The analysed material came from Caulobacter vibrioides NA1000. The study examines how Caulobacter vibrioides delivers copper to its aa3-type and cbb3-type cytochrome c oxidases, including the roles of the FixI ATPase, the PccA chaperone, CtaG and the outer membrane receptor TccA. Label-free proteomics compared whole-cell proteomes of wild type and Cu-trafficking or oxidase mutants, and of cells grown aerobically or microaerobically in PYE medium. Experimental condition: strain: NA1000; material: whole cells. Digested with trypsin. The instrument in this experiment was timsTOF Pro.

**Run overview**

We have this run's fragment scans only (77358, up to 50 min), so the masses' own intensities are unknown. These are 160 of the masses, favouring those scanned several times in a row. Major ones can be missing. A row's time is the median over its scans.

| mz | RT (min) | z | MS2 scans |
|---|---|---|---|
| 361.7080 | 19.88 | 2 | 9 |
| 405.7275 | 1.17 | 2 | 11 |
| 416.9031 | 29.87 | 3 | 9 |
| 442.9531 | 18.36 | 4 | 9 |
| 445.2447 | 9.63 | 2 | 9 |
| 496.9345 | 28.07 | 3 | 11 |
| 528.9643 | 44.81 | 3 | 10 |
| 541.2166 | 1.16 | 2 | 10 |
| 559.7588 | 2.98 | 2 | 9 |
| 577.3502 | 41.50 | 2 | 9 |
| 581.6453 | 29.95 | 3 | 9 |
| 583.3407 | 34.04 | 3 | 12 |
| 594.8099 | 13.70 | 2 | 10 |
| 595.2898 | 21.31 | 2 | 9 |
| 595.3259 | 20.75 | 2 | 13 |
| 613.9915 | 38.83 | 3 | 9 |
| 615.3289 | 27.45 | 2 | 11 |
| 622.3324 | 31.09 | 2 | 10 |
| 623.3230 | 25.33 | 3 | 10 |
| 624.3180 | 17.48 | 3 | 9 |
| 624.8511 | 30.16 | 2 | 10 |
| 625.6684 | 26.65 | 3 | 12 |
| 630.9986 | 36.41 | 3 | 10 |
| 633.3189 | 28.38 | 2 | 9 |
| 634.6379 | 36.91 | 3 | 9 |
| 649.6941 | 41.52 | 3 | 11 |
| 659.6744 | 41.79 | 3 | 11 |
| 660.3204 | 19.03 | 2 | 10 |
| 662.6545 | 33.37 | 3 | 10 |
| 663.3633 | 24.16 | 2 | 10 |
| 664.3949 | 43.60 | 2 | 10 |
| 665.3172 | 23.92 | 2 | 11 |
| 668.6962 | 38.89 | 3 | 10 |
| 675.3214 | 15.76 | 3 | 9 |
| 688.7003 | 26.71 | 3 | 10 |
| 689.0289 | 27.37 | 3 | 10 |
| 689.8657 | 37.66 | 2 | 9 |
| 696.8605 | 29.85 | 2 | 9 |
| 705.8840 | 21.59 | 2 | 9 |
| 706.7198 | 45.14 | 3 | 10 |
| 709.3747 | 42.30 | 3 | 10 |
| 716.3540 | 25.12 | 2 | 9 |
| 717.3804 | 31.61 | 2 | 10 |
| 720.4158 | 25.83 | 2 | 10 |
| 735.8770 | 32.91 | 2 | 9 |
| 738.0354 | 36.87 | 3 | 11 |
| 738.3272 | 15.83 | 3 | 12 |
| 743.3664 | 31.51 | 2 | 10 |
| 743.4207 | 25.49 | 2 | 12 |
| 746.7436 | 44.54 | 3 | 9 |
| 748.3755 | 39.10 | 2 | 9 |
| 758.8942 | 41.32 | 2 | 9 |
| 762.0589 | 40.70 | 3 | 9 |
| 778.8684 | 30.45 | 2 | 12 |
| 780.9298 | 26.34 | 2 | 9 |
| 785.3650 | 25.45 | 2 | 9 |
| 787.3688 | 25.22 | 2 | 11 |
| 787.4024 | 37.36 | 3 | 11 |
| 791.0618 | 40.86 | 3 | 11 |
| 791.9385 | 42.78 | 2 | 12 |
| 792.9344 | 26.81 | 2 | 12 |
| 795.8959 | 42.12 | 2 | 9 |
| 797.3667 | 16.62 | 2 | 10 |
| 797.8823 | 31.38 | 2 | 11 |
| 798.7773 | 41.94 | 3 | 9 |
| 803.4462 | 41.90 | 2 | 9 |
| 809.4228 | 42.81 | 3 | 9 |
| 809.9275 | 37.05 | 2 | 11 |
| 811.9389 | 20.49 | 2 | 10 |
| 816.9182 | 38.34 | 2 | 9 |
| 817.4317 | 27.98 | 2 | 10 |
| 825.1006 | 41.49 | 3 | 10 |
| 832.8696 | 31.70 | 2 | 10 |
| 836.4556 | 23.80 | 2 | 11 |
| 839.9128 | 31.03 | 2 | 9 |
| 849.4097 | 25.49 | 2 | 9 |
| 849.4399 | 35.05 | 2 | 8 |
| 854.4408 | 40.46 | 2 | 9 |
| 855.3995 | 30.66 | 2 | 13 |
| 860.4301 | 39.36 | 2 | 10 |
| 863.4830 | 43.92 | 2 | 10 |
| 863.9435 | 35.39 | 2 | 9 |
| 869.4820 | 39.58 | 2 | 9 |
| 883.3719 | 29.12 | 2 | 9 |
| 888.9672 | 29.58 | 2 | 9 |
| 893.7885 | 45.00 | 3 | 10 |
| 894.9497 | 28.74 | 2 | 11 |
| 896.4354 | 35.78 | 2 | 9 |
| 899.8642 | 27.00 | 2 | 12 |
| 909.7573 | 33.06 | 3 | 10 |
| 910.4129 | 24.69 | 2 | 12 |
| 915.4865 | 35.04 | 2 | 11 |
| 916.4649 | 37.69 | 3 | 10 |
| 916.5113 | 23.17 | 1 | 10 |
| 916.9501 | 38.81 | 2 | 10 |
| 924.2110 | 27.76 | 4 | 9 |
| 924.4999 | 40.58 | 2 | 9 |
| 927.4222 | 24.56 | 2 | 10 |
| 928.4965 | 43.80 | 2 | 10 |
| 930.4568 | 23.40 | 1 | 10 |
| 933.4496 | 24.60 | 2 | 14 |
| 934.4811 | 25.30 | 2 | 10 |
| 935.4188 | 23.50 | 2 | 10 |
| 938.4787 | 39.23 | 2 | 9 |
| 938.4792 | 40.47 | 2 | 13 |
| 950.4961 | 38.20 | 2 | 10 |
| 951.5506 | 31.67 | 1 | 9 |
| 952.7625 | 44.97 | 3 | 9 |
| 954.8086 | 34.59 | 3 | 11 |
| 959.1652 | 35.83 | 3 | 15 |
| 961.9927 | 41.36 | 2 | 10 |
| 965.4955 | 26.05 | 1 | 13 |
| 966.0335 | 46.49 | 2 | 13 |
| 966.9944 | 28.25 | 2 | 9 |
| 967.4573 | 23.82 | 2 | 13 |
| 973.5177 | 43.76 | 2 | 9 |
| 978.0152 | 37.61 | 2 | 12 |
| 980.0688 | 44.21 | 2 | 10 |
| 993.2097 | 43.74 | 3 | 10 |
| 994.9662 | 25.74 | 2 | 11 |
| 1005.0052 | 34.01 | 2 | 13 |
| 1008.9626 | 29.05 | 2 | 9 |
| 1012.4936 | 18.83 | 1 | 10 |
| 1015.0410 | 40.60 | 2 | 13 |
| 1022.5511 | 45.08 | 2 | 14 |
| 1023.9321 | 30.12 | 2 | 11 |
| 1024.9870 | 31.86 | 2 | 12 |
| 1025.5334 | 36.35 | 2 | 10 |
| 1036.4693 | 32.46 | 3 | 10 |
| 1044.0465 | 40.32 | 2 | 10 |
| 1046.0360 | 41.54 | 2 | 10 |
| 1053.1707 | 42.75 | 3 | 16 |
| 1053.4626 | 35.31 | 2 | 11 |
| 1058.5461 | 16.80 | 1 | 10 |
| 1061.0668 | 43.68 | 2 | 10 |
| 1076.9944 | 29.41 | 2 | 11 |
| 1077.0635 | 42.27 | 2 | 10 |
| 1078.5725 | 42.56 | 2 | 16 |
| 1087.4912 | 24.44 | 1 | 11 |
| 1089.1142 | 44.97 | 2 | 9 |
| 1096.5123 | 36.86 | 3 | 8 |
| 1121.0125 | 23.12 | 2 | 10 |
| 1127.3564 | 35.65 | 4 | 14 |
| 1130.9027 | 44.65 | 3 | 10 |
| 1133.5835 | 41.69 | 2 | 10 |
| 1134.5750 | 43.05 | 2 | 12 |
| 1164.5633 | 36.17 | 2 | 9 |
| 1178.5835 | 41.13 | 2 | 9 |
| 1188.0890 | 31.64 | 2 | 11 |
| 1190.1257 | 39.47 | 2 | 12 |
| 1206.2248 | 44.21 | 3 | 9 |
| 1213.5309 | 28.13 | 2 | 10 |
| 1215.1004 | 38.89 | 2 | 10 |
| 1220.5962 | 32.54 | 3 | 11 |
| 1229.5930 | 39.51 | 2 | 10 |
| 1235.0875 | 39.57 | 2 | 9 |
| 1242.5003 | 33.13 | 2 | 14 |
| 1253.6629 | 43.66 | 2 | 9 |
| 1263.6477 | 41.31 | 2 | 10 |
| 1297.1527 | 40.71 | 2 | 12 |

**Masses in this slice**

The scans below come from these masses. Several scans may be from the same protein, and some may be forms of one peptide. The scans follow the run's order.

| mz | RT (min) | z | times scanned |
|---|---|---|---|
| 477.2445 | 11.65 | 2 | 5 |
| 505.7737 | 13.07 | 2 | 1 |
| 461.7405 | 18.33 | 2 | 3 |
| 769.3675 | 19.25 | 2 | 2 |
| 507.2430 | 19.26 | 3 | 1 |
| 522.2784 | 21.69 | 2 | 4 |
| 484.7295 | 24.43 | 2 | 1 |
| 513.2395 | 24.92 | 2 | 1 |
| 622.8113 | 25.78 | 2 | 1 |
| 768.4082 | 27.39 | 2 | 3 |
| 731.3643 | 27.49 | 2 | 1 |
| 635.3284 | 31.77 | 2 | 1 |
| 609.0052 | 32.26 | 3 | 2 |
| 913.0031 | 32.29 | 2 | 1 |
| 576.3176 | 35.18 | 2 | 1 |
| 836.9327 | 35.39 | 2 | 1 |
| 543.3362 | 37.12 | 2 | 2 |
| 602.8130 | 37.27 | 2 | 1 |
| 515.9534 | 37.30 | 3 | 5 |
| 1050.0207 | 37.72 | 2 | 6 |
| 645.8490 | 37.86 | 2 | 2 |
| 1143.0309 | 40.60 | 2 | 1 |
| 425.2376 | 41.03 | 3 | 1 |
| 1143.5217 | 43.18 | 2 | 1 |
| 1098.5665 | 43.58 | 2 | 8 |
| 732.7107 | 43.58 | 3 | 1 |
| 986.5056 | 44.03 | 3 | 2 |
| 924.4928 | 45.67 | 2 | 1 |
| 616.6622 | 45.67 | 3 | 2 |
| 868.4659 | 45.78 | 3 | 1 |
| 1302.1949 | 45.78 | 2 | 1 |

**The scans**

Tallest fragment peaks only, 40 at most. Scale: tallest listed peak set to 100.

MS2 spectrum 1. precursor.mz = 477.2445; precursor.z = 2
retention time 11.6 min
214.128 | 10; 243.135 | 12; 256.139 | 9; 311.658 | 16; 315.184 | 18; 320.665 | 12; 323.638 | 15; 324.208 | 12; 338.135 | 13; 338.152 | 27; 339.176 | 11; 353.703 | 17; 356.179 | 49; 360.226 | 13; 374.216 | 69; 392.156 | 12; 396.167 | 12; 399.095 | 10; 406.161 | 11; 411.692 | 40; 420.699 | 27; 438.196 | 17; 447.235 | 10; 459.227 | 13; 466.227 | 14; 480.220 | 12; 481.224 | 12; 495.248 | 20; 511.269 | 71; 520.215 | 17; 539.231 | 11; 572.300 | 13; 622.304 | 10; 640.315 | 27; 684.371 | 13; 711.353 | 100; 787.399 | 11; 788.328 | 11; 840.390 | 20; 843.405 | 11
Best match: IEAEHAAGR, probability 99%
Protein: Succinyl-CoA:coenzyme A transferase (CCNA_03840, A0A0H3CG62)
Ion assignments: {"214.13": "y2-H2O", "243.14": "b2", "256.14": "y5^2", "311.66": "y6-H2O^2", "320.67": "y6^2", "356.18": "y7^2", "374.22": "y4", "411.69": "y8-H2O^2", "420.70": "y8^2", "511.27": "y5", "622.30": "y6-H2O", "640.32": "y6", "711.35": "y7", "840.39": "y8"}

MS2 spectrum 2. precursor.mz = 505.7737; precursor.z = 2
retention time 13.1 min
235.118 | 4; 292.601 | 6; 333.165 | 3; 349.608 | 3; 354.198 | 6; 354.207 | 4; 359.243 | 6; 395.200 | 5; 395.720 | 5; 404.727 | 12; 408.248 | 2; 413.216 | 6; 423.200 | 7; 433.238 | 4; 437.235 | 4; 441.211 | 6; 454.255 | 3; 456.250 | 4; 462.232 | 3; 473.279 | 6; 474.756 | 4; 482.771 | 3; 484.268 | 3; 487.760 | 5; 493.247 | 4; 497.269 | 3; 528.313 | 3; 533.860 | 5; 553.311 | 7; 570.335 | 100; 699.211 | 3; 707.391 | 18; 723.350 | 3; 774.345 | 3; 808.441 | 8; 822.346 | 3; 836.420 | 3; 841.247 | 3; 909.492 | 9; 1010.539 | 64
Best match: TTTHPNALR, probability 99%
Protein: Tryptophan halogenase superfamily protein (CCNA_01023, A0A0H3C756)
Ion assignments: {"235.12": "HP internal", "354.20": "y6^2", "359.24": "y3", "395.72": "y7-H2O^2", "404.73": "y7^2", "413.22": "a4", "423.20": "b4-H2O", "441.21": "b4", "456.25": "y4-NH3", "473.28": "y4", "497.27": "parent-NH3^2", "553.31": "y5-NH3", "570.34": "y5", "707.39": "y6", "723.35": "b7", "808.44": "y7", "836.42": "b8", "909.49": "y8", "1010.54": "parent"}

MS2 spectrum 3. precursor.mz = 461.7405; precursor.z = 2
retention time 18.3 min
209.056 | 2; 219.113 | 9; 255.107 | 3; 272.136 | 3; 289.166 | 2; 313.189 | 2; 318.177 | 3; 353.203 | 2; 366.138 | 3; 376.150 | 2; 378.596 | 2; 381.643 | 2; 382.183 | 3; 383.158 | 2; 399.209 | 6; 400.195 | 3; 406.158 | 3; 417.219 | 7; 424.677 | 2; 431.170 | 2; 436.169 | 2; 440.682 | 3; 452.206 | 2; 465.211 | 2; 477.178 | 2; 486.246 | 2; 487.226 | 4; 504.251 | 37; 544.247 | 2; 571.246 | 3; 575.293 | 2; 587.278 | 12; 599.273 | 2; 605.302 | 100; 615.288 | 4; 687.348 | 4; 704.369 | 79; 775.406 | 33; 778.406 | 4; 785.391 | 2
Best match: FAVTSQNR, probability 99%
Protein: Acetyl-CoA acetyltransferase (CCNA_00544, A0A0H3C5Q0)
Ion assignments: {"219.11": "b2", "272.14": "y2-NH3", "289.17": "y2", "318.18": "b3", "399.21": "y3-H2O", "400.20": "y3-NH3", "417.22": "y3", "486.25": "y4-H2O", "487.23": "y4-NH3", "504.25": "y4", "605.30": "y5", "687.35": "y6-NH3", "704.37": "y6", "775.41": "y7"}

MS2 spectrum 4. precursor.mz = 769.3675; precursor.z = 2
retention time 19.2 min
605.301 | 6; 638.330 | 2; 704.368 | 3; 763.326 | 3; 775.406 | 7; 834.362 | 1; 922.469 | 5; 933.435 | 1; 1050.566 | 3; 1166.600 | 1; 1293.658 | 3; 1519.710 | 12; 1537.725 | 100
Relative to scan 3, the neutral mass is about 615.25 Da heavier. The peaks in common include that scan's y5, y6 and y7. Moved by the same mass: scan 3's b2 to 834.36 (b7 here), b3 to 933.44 (b8 here).
Best match: EDQDKFAVTSQNR, probability 99%
Protein: Acetyl-CoA acetyltransferase (CCNA_00544, A0A0H3C5Q0)
Ion assignments: {"605.30": "y5", "638.33": "y11-H2O^2", "704.37": "y6", "763.33": "b6", "775.41": "y7", "834.36": "b7", "922.47": "y8", "933.44": "b8", "1050.57": "y9", "1293.66": "y11", "1537.73": "parent"}

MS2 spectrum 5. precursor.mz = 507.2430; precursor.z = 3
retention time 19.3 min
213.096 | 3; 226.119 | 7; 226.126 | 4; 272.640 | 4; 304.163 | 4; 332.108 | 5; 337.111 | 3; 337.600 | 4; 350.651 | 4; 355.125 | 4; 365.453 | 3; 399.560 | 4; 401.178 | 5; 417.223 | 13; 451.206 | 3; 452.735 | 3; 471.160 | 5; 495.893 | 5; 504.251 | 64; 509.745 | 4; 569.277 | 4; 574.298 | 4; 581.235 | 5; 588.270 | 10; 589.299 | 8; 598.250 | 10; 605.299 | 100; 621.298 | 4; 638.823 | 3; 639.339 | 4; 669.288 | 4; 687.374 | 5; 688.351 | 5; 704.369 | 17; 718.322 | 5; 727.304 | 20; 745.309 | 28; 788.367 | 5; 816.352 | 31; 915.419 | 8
Relative to scan 4, this peptide measures about 18.01 Da lighter. Recurring here: scan 4's y5 and y6. Shifted by that mass: that scan's b6 to 745.31, b7 to 816.35, b8 to 915.42.
Best match: (-18.01)-EDQDKFAVTSQNR, probability 50%
Protein: Acetyl-CoA acetyltransferase (CCNA_00544, A0A0H3C5Q0), if the peptide is right
Ion assignments: {"337.11": "b3-H2O", "355.13": "b3", "417.22": "y3", "452.74": "y8-H2O^2", "504.25": "y4", "574.30": "y10-H2O^2", "588.27": "y5-NH3", "598.25": "b5", "605.30": "y5", "638.82": "y11-NH3^2", "704.37": "y6", "727.30": "b6-H2O", "745.31": "b6", "816.35": "b7", "915.42": "b8"}

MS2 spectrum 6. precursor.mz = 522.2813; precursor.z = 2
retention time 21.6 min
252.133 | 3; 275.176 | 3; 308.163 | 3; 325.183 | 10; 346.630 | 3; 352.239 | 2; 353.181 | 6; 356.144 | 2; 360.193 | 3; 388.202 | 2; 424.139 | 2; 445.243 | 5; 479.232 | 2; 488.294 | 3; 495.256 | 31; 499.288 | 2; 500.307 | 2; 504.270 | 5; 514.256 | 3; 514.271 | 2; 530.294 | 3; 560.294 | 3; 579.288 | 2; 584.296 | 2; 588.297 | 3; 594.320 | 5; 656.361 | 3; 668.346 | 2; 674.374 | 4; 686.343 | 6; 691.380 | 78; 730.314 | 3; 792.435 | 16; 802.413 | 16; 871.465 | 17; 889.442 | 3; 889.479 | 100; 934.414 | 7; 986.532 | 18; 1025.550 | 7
Best match: GPPTPVYGAGK, probability 99%
Protein: TonB dependent receptor (CCNA_02743, A0A0H3C9W4)
Ion assignments: {"252.13": "b3", "275.18": "y3", "353.18": "b4", "360.19": "PVY internal", "388.20": "y8-NH3^2", "445.24": "y9^2", "495.26": "y5", "594.32": "y6", "691.38": "y7", "792.44": "y8", "871.47": "y9-H2O", "889.48": "y9", "986.53": "y10"}

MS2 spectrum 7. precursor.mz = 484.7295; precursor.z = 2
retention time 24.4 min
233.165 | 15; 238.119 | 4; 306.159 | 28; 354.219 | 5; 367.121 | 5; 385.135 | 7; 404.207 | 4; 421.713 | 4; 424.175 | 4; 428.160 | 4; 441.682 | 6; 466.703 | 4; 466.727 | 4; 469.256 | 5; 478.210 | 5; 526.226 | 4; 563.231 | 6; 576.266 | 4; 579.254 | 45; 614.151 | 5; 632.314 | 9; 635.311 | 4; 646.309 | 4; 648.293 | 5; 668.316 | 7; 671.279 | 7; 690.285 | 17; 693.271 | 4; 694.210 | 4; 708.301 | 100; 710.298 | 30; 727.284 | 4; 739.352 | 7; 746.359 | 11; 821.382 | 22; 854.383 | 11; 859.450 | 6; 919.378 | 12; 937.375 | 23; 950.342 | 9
Best match: FIETGDMR, probability 99%
Protein: Succinyl-CoA:coenzyme A transferase (CCNA_03840, A0A0H3CG62)
Ion assignments: {"233.17": "a2", "306.16": "y2", "478.21": "y4", "579.25": "y5", "690.29": "y6-H2O", "708.30": "y6", "821.38": "y7"}

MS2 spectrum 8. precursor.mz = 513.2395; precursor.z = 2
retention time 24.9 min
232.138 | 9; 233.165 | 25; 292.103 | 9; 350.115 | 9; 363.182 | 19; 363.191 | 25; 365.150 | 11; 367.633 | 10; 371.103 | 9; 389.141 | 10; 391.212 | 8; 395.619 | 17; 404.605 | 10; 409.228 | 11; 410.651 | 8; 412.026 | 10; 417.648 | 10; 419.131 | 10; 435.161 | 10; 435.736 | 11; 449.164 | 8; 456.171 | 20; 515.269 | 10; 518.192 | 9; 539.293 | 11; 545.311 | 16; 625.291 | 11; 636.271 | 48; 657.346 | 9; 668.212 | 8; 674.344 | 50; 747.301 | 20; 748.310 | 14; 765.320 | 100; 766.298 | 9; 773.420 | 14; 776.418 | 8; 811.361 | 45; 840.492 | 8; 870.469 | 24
Relative to scan 7, the neutral mass is about 57.02 Da heavier. Moved by the same mass: that scan's y2 to 363.18 (y3 here), y5 to 636.27 (y6 here), y6 to 765.32 (y7 here).
Best match: FIETGDMRG, probability 99%
Protein: Succinyl-CoA:coenzyme A transferase (CCNA_03840, A0A0H3CG62)
Ion assignments: {"232.14": "y2", "233.17": "a2", "363.18": "y3", "518.19": "y5-NH3", "636.27": "y6", "747.30": "y7-H2O", "748.31": "y7-H2O iso1", "765.32": "y7"}

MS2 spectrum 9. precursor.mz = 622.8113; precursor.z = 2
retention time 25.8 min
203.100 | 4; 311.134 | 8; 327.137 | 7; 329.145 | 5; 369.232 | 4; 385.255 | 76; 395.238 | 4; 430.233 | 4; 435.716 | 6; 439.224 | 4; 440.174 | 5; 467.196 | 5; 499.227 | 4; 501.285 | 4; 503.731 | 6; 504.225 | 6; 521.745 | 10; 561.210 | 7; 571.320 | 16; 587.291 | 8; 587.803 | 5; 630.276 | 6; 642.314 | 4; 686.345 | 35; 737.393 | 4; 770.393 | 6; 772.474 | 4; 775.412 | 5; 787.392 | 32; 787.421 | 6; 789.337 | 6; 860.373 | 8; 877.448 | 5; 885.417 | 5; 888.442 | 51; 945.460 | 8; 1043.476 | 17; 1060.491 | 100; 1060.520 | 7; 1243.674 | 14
Best match: ALN(+0.98)GTTDADPIR, probability 98%
Protein: Phosphate regulon transcriptional regulatory protein PhoB (phoB, A0A0H3C4Z4)
Ion assignments: {"385.26": "y3", "435.72": "y8-H2O^2", "521.75": "y10-H2O^2", "571.32": "y5", "587.29": "y11^2", "686.35": "y6", "787.39": "y7", "888.44": "y8", "945.46": "y9", "1060.49": "y10"}

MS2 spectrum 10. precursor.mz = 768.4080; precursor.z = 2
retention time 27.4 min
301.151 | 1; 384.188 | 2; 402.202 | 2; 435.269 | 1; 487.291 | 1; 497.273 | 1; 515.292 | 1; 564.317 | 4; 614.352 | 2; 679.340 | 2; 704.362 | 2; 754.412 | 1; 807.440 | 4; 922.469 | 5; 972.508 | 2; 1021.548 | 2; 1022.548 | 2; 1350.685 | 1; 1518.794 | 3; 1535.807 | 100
Best match: KGDTIVDKDEFIR, probability 99%
Protein: Acetyl-CoA acetyltransferase (CCNA_00544, A0A0H3C5Q0)
Ion assignments: {"301.15": "b3", "384.19": "b4-H2O", "402.20": "b4", "435.27": "y3", "487.29": "a5", "497.27": "b5-H2O", "515.29": "b5", "564.32": "y4", "614.35": "b6", "679.34": "y5", "704.36": "y12^2", "807.44": "y6", "922.47": "y7", "972.51": "b9", "1021.55": "y8", "1022.55": "y8 iso1", "1350.69": "y11", "1535.81": "parent"}

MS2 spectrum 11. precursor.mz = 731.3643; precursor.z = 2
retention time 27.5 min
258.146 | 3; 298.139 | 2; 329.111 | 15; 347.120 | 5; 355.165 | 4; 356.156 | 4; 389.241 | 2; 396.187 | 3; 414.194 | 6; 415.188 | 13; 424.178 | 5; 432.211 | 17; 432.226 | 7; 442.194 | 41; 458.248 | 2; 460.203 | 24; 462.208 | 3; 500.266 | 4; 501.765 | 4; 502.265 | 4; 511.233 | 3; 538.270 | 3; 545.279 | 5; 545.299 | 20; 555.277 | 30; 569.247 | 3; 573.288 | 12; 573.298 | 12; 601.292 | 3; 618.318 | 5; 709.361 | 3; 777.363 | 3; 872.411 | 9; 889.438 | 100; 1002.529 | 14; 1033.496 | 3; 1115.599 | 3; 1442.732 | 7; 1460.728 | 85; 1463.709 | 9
Best match: SDGSLIPSSSVGNNK, probability 90%
Protein: Succinyl-CoA:coenzyme A transferase (CCNA_03840, A0A0H3CG62)
Ion assignments: {"258.15": "GSL internal", "329.11": "b4-H2O", "347.12": "b4", "415.19": "y4-NH3", "432.21": "a5", "432.23": "y4", "442.19": "b5-H2O", "460.20": "b5", "501.77": "y10^2", "502.27": "y10^2 iso1", "555.28": "b6-H2O", "573.29": "b6", "601.29": "y6-NH3", "618.32": "y6", "872.41": "y9-NH3", "889.44": "y9", "1002.53": "y10", "1115.60": "y11"}

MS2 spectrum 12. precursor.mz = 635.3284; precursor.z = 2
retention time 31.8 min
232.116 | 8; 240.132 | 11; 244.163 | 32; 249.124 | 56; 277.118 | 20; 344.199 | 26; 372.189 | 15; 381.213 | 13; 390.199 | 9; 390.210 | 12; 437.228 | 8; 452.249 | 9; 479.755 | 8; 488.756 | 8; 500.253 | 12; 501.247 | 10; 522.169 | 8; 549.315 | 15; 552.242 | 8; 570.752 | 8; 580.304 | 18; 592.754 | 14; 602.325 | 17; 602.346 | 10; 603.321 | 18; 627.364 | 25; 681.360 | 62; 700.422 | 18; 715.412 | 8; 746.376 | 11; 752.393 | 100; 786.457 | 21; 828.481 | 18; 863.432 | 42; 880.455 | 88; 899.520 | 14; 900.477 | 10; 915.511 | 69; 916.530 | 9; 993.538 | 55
Best match: EFIQATQASFK, probability 99%
Protein: Tryptophan halogenase superfamily protein (CCNA_01023, A0A0H3C756)
Ion assignments: {"249.12": "a2", "277.12": "b2", "372.19": "b3-H2O", "381.21": "y3", "390.20": "b3", "452.25": "y4", "488.76": "y9-NH3^2", "500.25": "b4-H2O", "580.30": "y5", "681.36": "y6", "752.39": "y7", "863.43": "y8-NH3", "880.46": "y8", "993.54": "y9"}

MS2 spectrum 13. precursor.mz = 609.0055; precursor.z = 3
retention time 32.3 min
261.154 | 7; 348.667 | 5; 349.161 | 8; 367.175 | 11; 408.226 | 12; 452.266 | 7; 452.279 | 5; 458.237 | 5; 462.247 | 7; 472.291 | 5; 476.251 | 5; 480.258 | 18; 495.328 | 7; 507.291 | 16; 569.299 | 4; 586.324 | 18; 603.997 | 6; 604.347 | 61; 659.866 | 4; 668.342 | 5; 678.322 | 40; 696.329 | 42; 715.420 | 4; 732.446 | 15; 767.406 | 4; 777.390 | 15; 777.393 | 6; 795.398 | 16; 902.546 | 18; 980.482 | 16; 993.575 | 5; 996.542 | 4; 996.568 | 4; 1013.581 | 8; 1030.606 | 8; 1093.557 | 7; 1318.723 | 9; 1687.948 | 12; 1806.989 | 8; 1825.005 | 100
Best match: HGATIESVQGLKPVFNK, probability 99%
Protein: Acetyl-CoA acetyltransferase (CCNA_00544, A0A0H3C5Q0)
Ion assignments: {"261.15": "y2", "348.67": "b7^2", "349.16": "b4-H2O", "367.18": "b4", "408.23": "y3", "452.27": "a5", "458.24": "PVFN internal", "462.25": "b5-H2O", "472.29": "KPVF internal", "480.26": "b5", "507.29": "y4", "604.35": "y5", "659.87": "b13^2", "668.34": "a7", "678.32": "b7-H2O", "696.33": "b7", "715.42": "y6-NH3", "732.45": "y6", "767.41": "a8", "777.39": "b8-H2O", "795.40": "b8", "902.55": "y8", "980.48": "b10", "1013.58": "y9-NH3", "1030.61": "y9", "1093.56": "b11", "1318.72": "b13", "1687.95": "y16", "1825.01": "parent"}

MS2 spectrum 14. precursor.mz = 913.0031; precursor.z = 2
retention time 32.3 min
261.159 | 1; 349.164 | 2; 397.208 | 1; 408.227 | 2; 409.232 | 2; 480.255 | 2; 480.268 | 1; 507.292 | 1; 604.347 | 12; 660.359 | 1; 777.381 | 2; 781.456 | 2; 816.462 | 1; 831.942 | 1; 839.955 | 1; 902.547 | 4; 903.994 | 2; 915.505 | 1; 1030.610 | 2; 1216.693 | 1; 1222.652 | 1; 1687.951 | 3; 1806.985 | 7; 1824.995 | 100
Same neutral mass as scan 13, in a different charge state and at about the same time. Recurring here: scan 13's b5, y2, y3, y4, y5, y8, y9 and y16.
Best match: HGATIESVQGLKPVFNK, probability 99%
Protein: Acetyl-CoA acetyltransferase (CCNA_00544, A0A0H3C5Q0)
Ion assignments: {"261.16": "y2", "349.16": "b4-H2O", "408.23": "y3", "480.26": "b5", "507.29": "y4", "604.35": "y5", "777.38": "b8-H2O", "839.96": "b16^2", "902.55": "y8", "903.99": "parent-H2O^2", "1030.61": "y9", "1216.69": "y11", "1687.95": "y16", "1825.00": "parent"}

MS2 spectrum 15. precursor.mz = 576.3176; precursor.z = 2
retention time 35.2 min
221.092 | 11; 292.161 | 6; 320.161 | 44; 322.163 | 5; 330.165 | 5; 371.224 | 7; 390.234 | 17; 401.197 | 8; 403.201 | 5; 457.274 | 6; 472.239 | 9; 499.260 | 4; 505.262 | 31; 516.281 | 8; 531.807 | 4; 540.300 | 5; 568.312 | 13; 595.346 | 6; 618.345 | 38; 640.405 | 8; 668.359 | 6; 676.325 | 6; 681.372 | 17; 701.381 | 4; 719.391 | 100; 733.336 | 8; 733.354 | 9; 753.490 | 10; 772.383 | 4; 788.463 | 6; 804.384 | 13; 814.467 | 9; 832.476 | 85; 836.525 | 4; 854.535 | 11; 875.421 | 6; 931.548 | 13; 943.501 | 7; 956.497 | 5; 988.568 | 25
Best match: YGVLTLDAATK, probability 99%
Protein: TonB dependent receptor (CCNA_02743, A0A0H3C9W4)
Ion assignments: {"221.09": "b2", "292.16": "a3", "320.16": "b3", "330.17": "TLD internal", "390.23": "y4", "457.27": "y9-H2O^2", "505.26": "y5", "516.28": "b5-H2O", "618.35": "y6", "701.38": "y7-H2O", "719.39": "y7", "814.47": "y8-H2O", "832.48": "y8", "931.55": "y9", "988.57": "y10"}

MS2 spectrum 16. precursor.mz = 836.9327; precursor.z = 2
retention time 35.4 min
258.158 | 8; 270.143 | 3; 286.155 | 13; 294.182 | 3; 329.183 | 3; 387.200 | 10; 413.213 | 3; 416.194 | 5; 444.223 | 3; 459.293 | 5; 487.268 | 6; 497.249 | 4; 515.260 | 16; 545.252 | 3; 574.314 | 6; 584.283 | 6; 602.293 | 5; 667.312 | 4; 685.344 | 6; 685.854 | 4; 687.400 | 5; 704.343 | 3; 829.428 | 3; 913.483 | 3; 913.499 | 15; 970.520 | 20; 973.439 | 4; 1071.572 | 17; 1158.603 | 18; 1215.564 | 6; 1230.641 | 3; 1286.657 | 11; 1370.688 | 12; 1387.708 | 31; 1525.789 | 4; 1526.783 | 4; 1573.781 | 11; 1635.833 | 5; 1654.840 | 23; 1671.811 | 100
Best match: VWTGASTGPELDGALAK, probability 99%
Protein: Succinyl-CoA:coenzyme A transferase (CCNA_03840, A0A0H3CG62)
Ion assignments: {"258.16": "a2", "286.16": "b2", "387.20": "b3", "416.19": "WTGA internal", "444.22": "b4", "459.29": "y5", "487.27": "a5", "497.25": "b5-H2O", "515.26": "b5", "574.31": "y6", "584.28": "b6-H2O", "602.29": "b6", "687.40": "y7", "913.50": "y9", "970.52": "y10", "1071.57": "y11", "1158.60": "y12", "1286.66": "y14", "1370.69": "y15-NH3", "1387.71": "y15", "1573.78": "y16"}

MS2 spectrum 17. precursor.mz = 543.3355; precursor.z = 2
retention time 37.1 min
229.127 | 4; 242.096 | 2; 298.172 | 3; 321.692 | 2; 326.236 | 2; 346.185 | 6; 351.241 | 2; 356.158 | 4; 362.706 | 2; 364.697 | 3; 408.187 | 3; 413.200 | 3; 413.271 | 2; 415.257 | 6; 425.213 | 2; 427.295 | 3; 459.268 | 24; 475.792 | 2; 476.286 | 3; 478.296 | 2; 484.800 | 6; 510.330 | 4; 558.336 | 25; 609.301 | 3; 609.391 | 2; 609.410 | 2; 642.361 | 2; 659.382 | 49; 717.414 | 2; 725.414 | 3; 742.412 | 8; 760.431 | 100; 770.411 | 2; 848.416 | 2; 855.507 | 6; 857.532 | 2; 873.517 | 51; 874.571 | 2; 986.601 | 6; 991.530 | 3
Best match: VLITTVLNGR, probability 99%
Protein: Cytochrome c oxidase polypeptide II (CCNA_01144, A0A0H3C5Q4)
Ion assignments: {"346.19": "y3", "415.26": "ITTV internal", "427.30": "b4", "459.27": "y4", "484.80": "y9-H2O^2", "510.33": "b5-H2O", "558.34": "y5", "642.36": "y6-NH3", "659.38": "y6", "760.43": "y7", "855.51": "y8-H2O", "873.52": "y8", "986.60": "y9"}

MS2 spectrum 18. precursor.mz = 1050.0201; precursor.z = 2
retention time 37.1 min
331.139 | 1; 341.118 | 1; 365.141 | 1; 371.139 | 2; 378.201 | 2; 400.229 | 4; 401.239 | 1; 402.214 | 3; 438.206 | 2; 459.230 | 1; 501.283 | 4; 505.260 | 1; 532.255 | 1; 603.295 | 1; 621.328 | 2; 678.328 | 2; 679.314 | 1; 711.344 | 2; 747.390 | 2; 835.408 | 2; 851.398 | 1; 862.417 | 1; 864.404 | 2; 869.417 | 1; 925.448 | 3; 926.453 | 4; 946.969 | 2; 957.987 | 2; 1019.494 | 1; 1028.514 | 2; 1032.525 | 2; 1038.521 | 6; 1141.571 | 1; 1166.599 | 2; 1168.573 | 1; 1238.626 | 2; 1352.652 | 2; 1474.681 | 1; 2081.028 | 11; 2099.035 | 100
Best match: WSGVAFVDAGAIGTHETPQR, probability 90%
Protein: Translocation and assembly module subunit TamA (CCNA_01675, A0A0H3C7Z3)
Ion assignments: {"331.14": "b3", "400.23": "y3", "501.28": "y4", "747.39": "b7", "835.41": "y16^2", "851.40": "y7-NH3", "862.42": "b8", "925.45": "y8", "926.45": "y8 iso1", "1038.52": "y9", "1166.60": "y11", "1352.65": "y13", "2099.04": "parent"}

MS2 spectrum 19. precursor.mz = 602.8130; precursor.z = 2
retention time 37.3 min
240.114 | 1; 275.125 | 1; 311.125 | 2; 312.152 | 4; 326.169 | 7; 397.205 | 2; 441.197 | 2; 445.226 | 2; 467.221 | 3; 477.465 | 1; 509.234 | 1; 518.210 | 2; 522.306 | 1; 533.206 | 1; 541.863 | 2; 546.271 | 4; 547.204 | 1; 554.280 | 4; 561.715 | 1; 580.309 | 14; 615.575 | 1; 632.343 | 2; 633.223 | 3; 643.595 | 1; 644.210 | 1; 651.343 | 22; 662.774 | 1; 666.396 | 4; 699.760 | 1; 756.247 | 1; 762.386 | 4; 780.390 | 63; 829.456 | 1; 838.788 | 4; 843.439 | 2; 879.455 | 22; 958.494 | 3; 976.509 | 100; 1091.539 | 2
Best match: LDPVEALRYE, probability 99%
Protein: Lipoprotein releasing system transmembrane protein lolE (CCNA_02007, A0A0H3C9A2)
Ion assignments: {"311.13": "y2", "326.17": "b3", "397.21": "PVEA internal", "441.20": "DPVE internal", "467.22": "y3", "546.27": "y9^2", "554.28": "b5", "580.31": "y4", "651.34": "y5", "666.40": "PVEALR internal", "762.39": "y6-H2O", "780.39": "y6", "879.46": "y7", "958.49": "y8-H2O", "976.51": "y8", "1091.54": "y9"}

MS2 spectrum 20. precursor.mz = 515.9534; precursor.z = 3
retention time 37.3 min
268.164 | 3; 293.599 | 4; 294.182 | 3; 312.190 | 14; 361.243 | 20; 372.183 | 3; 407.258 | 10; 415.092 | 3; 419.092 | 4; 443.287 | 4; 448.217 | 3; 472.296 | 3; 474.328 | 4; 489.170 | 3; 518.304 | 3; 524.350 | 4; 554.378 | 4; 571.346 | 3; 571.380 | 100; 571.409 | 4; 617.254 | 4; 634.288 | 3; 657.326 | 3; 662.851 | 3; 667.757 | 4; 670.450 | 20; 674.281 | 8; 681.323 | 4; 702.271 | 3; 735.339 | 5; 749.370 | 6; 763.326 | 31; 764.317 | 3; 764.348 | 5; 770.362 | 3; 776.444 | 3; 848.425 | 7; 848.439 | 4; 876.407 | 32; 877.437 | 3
Best match: AGKFDDEIVPITIK, probability 90%
Protein: Acetyl-CoA acetyltransferase (CCNA_00544, A0A0H3C5Q0)
Ion assignments: {"294.18": "PIT-H2O internal", "312.19": "PIT internal", "361.24": "y3", "448.22": "GKFD internal", "474.33": "y4", "571.38": "y5", "617.25": "b6-NH3", "634.29": "b6", "670.45": "y6", "763.33": "b7", "876.41": "b8"}

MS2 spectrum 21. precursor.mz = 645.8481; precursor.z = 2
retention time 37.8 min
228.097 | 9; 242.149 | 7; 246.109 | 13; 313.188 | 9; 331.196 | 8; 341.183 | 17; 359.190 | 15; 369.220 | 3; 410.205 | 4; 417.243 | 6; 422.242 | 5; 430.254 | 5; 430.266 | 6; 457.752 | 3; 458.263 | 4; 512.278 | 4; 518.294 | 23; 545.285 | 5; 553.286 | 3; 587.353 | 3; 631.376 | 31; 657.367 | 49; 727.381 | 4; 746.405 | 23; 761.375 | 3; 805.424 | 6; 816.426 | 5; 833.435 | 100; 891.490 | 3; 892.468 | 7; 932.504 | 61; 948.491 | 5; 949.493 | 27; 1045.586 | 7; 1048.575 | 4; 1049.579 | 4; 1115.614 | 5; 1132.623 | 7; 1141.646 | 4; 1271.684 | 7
Best match: SASLVSDLTLER, probability 99%
Protein: TonB dependent receptor (CCNA_02743, A0A0H3C9W4)
Ion assignments: {"228.10": "b3-H2O", "246.11": "b3", "331.20": "a4", "341.18": "b4-H2O", "359.19": "b4", "417.24": "y3", "430.27": "a5", "457.75": "y8-H2O^2", "458.26": "b5", "518.29": "y4", "545.29": "b6", "631.38": "y5", "746.41": "y6", "833.44": "y7", "932.50": "y8", "1045.59": "y9", "1132.62": "y10"}

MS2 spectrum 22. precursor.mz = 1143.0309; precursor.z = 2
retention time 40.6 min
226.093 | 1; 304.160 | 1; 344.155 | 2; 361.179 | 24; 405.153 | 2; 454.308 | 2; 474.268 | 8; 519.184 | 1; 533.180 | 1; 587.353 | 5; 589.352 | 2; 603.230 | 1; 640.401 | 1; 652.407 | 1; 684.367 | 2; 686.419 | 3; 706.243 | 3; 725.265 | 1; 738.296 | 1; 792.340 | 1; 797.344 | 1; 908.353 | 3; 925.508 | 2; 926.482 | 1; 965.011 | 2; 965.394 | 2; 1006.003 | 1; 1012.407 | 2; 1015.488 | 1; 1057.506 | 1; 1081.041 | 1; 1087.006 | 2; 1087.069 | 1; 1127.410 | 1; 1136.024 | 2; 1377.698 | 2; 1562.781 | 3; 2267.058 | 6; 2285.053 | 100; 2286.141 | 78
Best match: NGSMEGFGQGEYGGDIVLIGER, probability 90%
Protein: Lipoprotein releasing system transmembrane protein lolE (CCNA_02007, A0A0H3C9A2)
Ion assignments: {"304.16": "y2", "344.16": "y3-NH3", "361.18": "y3", "474.27": "y4", "519.18": "b5", "587.35": "y5", "686.42": "y6", "706.24": "b7-NH3", "908.35": "b9", "965.39": "b10", "1057.51": "y20^2", "1377.70": "y13", "1562.78": "y15", "2285.05": "parent"}

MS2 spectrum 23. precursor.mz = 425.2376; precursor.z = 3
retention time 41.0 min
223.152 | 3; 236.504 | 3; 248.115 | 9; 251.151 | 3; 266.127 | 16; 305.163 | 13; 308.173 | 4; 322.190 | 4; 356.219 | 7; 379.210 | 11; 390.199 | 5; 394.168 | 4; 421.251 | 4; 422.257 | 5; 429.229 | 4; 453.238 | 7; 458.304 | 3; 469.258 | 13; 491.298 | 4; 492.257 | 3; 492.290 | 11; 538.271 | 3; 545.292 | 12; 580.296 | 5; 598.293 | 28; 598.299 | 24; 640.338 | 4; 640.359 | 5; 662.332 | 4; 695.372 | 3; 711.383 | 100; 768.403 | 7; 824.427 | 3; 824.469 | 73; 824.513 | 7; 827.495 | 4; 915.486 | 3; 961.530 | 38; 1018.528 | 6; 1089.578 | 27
Best match: AIAGHLLEFFR, probability 99%
Protein: Succinyl-CoA:coenzyme A transferase (CCNA_03840, A0A0H3CG62)
Ion assignments: {"251.15": "HL internal", "266.13": "AGH internal", "305.16": "y2-NH3", "308.17": "GHL internal", "322.19": "y2", "356.22": "LLE internal", "379.21": "IAGH internal", "469.26": "y3", "545.29": "y9^2", "580.30": "y4-H2O", "598.30": "y4", "711.38": "y5", "824.47": "y6", "961.53": "y7", "1089.58": "y9"}

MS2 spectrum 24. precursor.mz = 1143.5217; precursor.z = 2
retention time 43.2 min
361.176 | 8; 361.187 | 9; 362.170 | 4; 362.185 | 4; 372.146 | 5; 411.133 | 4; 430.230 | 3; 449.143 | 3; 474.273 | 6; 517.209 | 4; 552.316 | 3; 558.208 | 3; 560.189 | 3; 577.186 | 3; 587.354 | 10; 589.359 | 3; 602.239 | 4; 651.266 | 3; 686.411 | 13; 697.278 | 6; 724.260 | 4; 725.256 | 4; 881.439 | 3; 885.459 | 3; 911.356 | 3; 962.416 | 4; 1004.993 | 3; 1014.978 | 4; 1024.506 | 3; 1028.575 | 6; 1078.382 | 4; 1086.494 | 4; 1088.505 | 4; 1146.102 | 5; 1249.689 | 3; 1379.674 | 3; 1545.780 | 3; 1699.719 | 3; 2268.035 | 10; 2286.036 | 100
Compared with scan 22, this peptide measures about 0.98 Da heavier. Recurring here: that scan's y3, y4, y5 and y6.
Best match: N(+0.98)GSMEGFGQGEYGGDIVLIGER, probability 60%
Protein: Lipoprotein releasing system transmembrane protein lolE (CCNA_02007, A0A0H3C9A2), if the peptide is right
Ion assignments: {"361.19": "y3", "474.27": "y4", "577.19": "b6", "587.35": "y5", "686.41": "y6", "724.26": "b7", "1004.99": "y19-H2O^2", "1028.58": "y10", "1078.38": "b11-NH3", "1545.78": "y15-NH3", "1699.72": "b17", "2286.04": "parent"}

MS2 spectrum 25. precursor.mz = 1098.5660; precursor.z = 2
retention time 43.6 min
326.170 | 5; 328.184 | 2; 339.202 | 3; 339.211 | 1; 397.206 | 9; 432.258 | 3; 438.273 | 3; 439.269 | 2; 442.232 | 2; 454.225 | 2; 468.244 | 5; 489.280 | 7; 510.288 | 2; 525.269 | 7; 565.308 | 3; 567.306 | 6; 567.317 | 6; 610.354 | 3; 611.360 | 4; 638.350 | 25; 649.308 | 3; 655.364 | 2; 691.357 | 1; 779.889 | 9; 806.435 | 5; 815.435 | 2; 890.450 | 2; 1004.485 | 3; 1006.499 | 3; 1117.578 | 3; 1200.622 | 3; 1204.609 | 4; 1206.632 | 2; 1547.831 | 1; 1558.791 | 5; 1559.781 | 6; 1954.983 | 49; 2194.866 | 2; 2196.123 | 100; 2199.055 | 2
Best match: AGIPVEAPAWSLNQLC(+57.02)GSGLR, probability 99%
Protein: Acetyl-CoA acetyltransferase (CCNA_00544, A0A0H3C5Q0)
Ion assignments: {"326.17": "PVE internal", "339.20": "b4", "397.21": "PVEA internal", "432.26": "y4", "438.27": "b5", "489.28": "y5", "567.32": "b6", "610.35": "a7", "638.35": "b7", "649.31": "y6", "779.89": "y14^2", "806.44": "b9", "890.45": "y8", "1004.49": "y9", "1117.58": "y10", "1204.61": "y11", "1547.83": "b15", "1558.79": "y14", "1954.98": "y18", "2196.12": "parent"}

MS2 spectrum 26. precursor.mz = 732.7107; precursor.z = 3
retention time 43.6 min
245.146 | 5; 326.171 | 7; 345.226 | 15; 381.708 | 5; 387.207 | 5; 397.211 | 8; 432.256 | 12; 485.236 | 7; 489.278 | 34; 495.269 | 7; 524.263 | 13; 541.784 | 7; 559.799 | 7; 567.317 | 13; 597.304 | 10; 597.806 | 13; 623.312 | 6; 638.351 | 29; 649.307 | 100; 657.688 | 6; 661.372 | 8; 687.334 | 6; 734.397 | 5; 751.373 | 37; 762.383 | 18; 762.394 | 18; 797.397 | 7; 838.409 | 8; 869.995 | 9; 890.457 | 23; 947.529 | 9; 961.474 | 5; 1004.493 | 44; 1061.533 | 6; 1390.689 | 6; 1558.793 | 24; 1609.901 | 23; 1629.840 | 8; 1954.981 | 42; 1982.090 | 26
The same neutral mass as scan 25, at another charge and at about the same time. The peaks in common include scan 25's b7, y4, y5, y6, y8, y9, y14 and y18.
Best match: AGIPVEAPAWSLNQLC(+57.02)GSGLR, probability 99%
Protein: Acetyl-CoA acetyltransferase (CCNA_00544, A0A0H3C5Q0)
Ion assignments: {"245.15": "y5^2", "326.17": "PVE internal", "345.23": "y3", "397.21": "PVEA internal", "432.26": "y4", "489.28": "y5", "567.32": "b6", "638.35": "b7", "649.31": "y6", "687.33": "y12-NH3^2", "762.39": "y7", "890.46": "y8", "1004.49": "y9", "1061.53": "b11-H2O", "1390.69": "y12", "1558.79": "y14", "1629.84": "y15", "1954.98": "y18"}

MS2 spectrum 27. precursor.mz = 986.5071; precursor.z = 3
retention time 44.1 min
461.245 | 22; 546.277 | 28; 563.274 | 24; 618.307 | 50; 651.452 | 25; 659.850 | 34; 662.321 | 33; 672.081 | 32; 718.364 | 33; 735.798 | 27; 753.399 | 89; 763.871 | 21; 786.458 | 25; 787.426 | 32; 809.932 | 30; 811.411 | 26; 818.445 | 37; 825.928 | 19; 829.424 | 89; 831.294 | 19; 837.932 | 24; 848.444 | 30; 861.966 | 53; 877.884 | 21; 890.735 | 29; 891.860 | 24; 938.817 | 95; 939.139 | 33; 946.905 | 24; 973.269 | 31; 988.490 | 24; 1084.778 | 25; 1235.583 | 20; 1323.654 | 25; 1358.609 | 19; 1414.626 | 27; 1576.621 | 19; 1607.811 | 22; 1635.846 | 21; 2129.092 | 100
Best match: MAQTLGVQPGDPITIISPSGPATAFGSSTR, probability 60%
Protein: Lipoprotein releasing system transmembrane protein lolE (CCNA_02007, A0A0H3C9A2), if the peptide is right
Ion assignments: {"618.31": "y13^2", "718.36": "y15^2", "811.41": "b8-H2O", "829.42": "b8", "2129.09": "y22"}

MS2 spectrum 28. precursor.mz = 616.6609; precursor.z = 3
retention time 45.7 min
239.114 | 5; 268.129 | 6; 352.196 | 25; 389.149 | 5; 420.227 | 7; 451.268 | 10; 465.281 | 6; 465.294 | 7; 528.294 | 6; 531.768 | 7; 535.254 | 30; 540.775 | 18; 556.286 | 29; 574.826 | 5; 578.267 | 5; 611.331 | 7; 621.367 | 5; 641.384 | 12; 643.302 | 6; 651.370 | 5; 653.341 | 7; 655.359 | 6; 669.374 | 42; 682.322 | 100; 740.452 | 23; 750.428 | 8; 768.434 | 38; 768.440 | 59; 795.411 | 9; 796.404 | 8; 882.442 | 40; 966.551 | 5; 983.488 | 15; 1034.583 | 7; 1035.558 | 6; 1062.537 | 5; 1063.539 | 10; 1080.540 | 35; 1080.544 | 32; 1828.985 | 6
Best match: GFITHLVPTSIFDAMAK, probability 99%
Protein: C4-dicarboxylate transport protein (CCNA_00264, A0A0H3C369)
Ion assignments: {"239.11": "TH internal", "268.13": "y5^2", "352.20": "ITH internal", "389.15": "DAMA internal", "420.23": "y4", "451.27": "THLV internal", "465.28": "ITHL internal", "528.29": "a5", "531.77": "y10-H2O^2", "535.25": "y5", "540.78": "y10^2", "556.29": "b5", "574.83": "b11-H2O^2", "651.37": "b6-H2O", "669.37": "b6", "682.32": "y6", "750.43": "b7-H2O", "768.44": "b7", "795.41": "y7", "882.44": "y8", "966.55": "b9", "983.49": "y9", "1035.56": "b10-H2O", "1062.54": "y10-H2O", "1080.54": "y10"}

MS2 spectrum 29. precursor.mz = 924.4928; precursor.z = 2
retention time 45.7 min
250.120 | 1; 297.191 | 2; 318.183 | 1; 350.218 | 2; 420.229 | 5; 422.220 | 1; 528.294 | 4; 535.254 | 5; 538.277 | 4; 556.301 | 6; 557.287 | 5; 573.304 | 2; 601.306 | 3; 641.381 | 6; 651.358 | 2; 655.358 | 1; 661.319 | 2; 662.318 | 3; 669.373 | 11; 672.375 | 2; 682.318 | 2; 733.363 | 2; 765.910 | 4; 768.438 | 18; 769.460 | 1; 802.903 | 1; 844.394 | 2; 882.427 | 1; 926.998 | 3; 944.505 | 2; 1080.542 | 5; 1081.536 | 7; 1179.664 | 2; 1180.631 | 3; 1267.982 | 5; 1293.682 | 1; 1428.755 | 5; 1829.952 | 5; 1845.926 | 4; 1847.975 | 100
Same neutral mass as scan 28, in a different charge state and at about the same time. Shared peaks include scan 28's b6, b7, y4, y5, y6, y8 and y10.
Best match: GFITHLVPTSIFDAMAK, probability 90%
Protein: C4-dicarboxylate transport protein (CCNA_00264, A0A0H3C369)
Ion assignments: {"318.18": "b3", "350.22": "HLV internal", "420.23": "y4", "535.25": "y5", "538.28": "b5-H2O", "641.38": "a6", "651.36": "b6-H2O", "661.32": "PTSIFD internal", "669.37": "b6", "682.32": "y6", "765.91": "y14^2", "768.44": "b7", "882.43": "y8", "1080.54": "y10", "1428.76": "b13", "1847.98": "parent"}

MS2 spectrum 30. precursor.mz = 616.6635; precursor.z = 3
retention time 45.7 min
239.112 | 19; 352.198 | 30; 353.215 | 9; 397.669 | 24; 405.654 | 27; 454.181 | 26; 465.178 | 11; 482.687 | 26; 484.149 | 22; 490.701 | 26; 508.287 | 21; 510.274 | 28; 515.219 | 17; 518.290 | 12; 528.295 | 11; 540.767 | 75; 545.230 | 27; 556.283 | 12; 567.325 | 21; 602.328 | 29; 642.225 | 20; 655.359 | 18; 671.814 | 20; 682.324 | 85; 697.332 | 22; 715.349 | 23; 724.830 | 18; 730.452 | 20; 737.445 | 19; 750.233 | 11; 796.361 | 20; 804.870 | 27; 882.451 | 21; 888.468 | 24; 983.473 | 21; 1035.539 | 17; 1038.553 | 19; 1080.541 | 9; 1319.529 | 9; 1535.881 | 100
The same precursor as scan 28 and at about the same time. Recurring here: scan 28's b5, y6, y8, y9, y10 and y10^2.
Best match: GFITHLVPTSIFDAMAK, probability 90%
Protein: C4-dicarboxylate transport protein (CCNA_00264, A0A0H3C369)
Ion assignments: {"352.20": "ITH internal", "465.18": "FDAM internal", "518.29": "b10-H2O^2", "540.77": "y10^2", "556.28": "b5", "682.32": "y6", "882.45": "y8", "983.47": "y9", "1080.54": "y10"}

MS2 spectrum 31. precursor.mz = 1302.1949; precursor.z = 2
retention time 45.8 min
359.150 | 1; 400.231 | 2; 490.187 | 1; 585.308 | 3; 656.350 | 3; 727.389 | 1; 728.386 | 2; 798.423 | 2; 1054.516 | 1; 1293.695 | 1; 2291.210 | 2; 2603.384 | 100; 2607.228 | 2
Best match: AGIAPSDVDEVILGQVLQAAAGQGPAR, probability 90%
Protein: Acetyl-CoA acetyltransferase (CCNA_00544, A0A0H3C5Q0)
Ion assignments: {"400.23": "y4", "585.31": "y6", "656.35": "y7", "727.39": "y8", "798.42": "y9", "1054.52": "b11", "1293.70": "parent-NH3^2", "2291.21": "y23", "2603.38": "parent"}

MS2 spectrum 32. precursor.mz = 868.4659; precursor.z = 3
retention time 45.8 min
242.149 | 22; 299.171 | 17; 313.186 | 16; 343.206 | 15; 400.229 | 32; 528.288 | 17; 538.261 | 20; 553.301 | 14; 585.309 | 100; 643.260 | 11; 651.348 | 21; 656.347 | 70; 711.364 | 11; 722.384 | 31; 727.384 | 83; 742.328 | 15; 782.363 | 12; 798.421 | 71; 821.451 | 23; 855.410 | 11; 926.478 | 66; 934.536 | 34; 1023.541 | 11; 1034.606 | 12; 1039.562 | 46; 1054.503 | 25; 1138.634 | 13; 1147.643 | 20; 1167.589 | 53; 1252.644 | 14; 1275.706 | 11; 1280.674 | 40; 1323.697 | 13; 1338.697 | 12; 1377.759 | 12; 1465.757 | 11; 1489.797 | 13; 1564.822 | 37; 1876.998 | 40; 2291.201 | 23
Same neutral mass as scan 31, in a different charge state and at about the same time. Shared peaks include scan 31's b11, y4, y6, y7, y8, y9 and y23.
Best match: AGIAPSDVDEVILGQVLQAAAGQGPAR, probability 99%
Protein: Acetyl-CoA acetyltransferase (CCNA_00544, A0A0H3C5Q0)
Ion assignments: {"242.15": "b3", "299.17": "LGQ internal", "313.19": "b4", "343.21": "y3", "400.23": "y4", "528.29": "y5", "585.31": "y6", "643.26": "PSDVDE internal", "656.35": "y7", "711.36": "b8", "727.38": "y8", "798.42": "y9", "926.48": "y10", "1039.56": "y11", "1054.50": "b11", "1138.63": "y12", "1167.59": "b12", "1280.67": "b13", "1465.76": "b15", "1564.82": "b16", "1877.00": "b19", "2291.20": "y23"}

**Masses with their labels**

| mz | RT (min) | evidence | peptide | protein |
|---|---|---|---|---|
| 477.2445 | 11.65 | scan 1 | IEAEHAAGR | Succinyl-CoA:coenzyme A transferase (A0A0H3CG62) |
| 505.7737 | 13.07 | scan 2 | TTTHPNALR | Tryptophan halogenase superfamily protein (A0A0H3C756) |
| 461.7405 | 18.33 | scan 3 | FAVTSQNR | Acetyl-CoA acetyltransferase (A0A0H3C5Q0) |
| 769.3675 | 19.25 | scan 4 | EDQDKFAVTSQNR | Acetyl-CoA acetyltransferase (A0A0H3C5Q0) |
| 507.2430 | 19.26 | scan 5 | (-18.01)-EDQDKFAVTSQNR (uncertain) | Acetyl-CoA acetyltransferase (A0A0H3C5Q0), if the peptide is right |
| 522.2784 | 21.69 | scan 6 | GPPTPVYGAGK | TonB dependent receptor (A0A0H3C9W4) |
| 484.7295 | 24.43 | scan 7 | FIETGDMR | Succinyl-CoA:coenzyme A transferase (A0A0H3CG62) |
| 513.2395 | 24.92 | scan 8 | FIETGDMRG | Succinyl-CoA:coenzyme A transferase (A0A0H3CG62) |
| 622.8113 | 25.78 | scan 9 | ALN(+0.98)GTTDADPIR | phoB |
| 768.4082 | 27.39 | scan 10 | KGDTIVDKDEFIR | Acetyl-CoA acetyltransferase (A0A0H3C5Q0) |
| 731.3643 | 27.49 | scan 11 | SDGSLIPSSSVGNNK | Succinyl-CoA:coenzyme A transferase (A0A0H3CG62) |
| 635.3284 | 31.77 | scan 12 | EFIQATQASFK | Tryptophan halogenase superfamily protein (A0A0H3C756) |
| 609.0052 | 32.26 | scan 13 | HGATIESVQGLKPVFNK | Acetyl-CoA acetyltransferase (A0A0H3C5Q0) |
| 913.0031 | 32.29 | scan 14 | HGATIESVQGLKPVFNK | Acetyl-CoA acetyltransferase (A0A0H3C5Q0) |
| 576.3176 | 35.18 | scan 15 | YGVLTLDAATK | TonB dependent receptor (A0A0H3C9W4) |
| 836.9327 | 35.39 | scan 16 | VWTGASTGPELDGALAK | Succinyl-CoA:coenzyme A transferase (A0A0H3CG62) |
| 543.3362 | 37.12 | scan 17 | VLITTVLNGR | Cytochrome c oxidase polypeptide II (A0A0H3C5Q4) |
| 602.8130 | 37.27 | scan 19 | LDPVEALRYE | Lipoprotein releasing system transmembrane protein lolE (A0A0H3C9A2) |
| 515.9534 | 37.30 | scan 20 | AGKFDDEIVPITIK | Acetyl-CoA acetyltransferase (A0A0H3C5Q0) |
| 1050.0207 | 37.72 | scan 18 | WSGVAFVDAGAIGTHETPQR | Translocation and assembly module subunit TamA (A0A0H3C7Z3) |
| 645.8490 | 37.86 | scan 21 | SASLVSDLTLER | TonB dependent receptor (A0A0H3C9W4) |
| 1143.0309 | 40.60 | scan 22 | NGSMEGFGQGEYGGDIVLIGER | Lipoprotein releasing system transmembrane protein lolE (A0A0H3C9A2) |
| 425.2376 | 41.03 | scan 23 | AIAGHLLEFFR | Succinyl-CoA:coenzyme A transferase (A0A0H3CG62) |
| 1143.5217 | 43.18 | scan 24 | N(+0.98)GSMEGFGQGEYGGDIVLIGER (uncertain) | Lipoprotein releasing system transmembrane protein lolE (A0A0H3C9A2), if the peptide is right |
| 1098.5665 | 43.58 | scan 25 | AGIPVEAPAWSLNQLC(+57.02)GSGLR | Acetyl-CoA acetyltransferase (A0A0H3C5Q0) |
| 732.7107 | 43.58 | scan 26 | AGIPVEAPAWSLNQLC(+57.02)GSGLR | Acetyl-CoA acetyltransferase (A0A0H3C5Q0) |
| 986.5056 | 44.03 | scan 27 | MAQTLGVQPGDPITIISPSGPATAFGSSTR (uncertain) | Lipoprotein releasing system transmembrane protein lolE (A0A0H3C9A2), if the peptide is right |
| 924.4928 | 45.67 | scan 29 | GFITHLVPTSIFDAMAK | C4-dicarboxylate transport protein (A0A0H3C369) |
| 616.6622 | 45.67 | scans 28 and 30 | GFITHLVPTSIFDAMAK | C4-dicarboxylate transport protein (A0A0H3C369) |
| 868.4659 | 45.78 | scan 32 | AGIAPSDVDEVILGQVLQAAAGQGPAR | Acetyl-CoA acetyltransferase (A0A0H3C5Q0) |
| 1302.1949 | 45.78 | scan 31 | AGIAPSDVDEVILGQVLQAAAGQGPAR | Acetyl-CoA acetyltransferase (A0A0H3C5Q0) |

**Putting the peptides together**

- Scans 1, 7, 8, 11, 16 and 23: 6 peptides of Succinyl-CoA:coenzyme A transferase (CCNA_03840, A0A0H3CG62). These scans cover residues 63-71, 77-93, 152-166, 251-261 and 506-514 of its 514 residues.
- Scans 2 and 12: 2 peptides of Tryptophan halogenase superfamily protein (CCNA_01023, A0A0H3C756). These scans cover residues 2-10 and 73-83 of its 516 residues.
- Scans 3, 4, 10, 13, 14, 20, 25, 26, 31 and 32: 7 peptides of Acetyl-CoA acetyltransferase (CCNA_00544, A0A0H3C5Q0). These scans cover residues 41-67, 73-93, 172-184, 191-204 and 207-236 of its 391 residues. Scan 5 may belong here too.
- Scans 6, 15 and 21: 3 peptides of TonB dependent receptor (CCNA_02743, A0A0H3C9W4). These scans cover residues 71-93 and 148-158 of its 802 residues.
- Scans 19 and 22: 2 peptides of Lipoprotein releasing system transmembrane protein lolE (CCNA_02007, A0A0H3C9A2). These scans cover residues 143-164 and 417-426 of its 426 residues. Scans 24 and 27 may belong here too.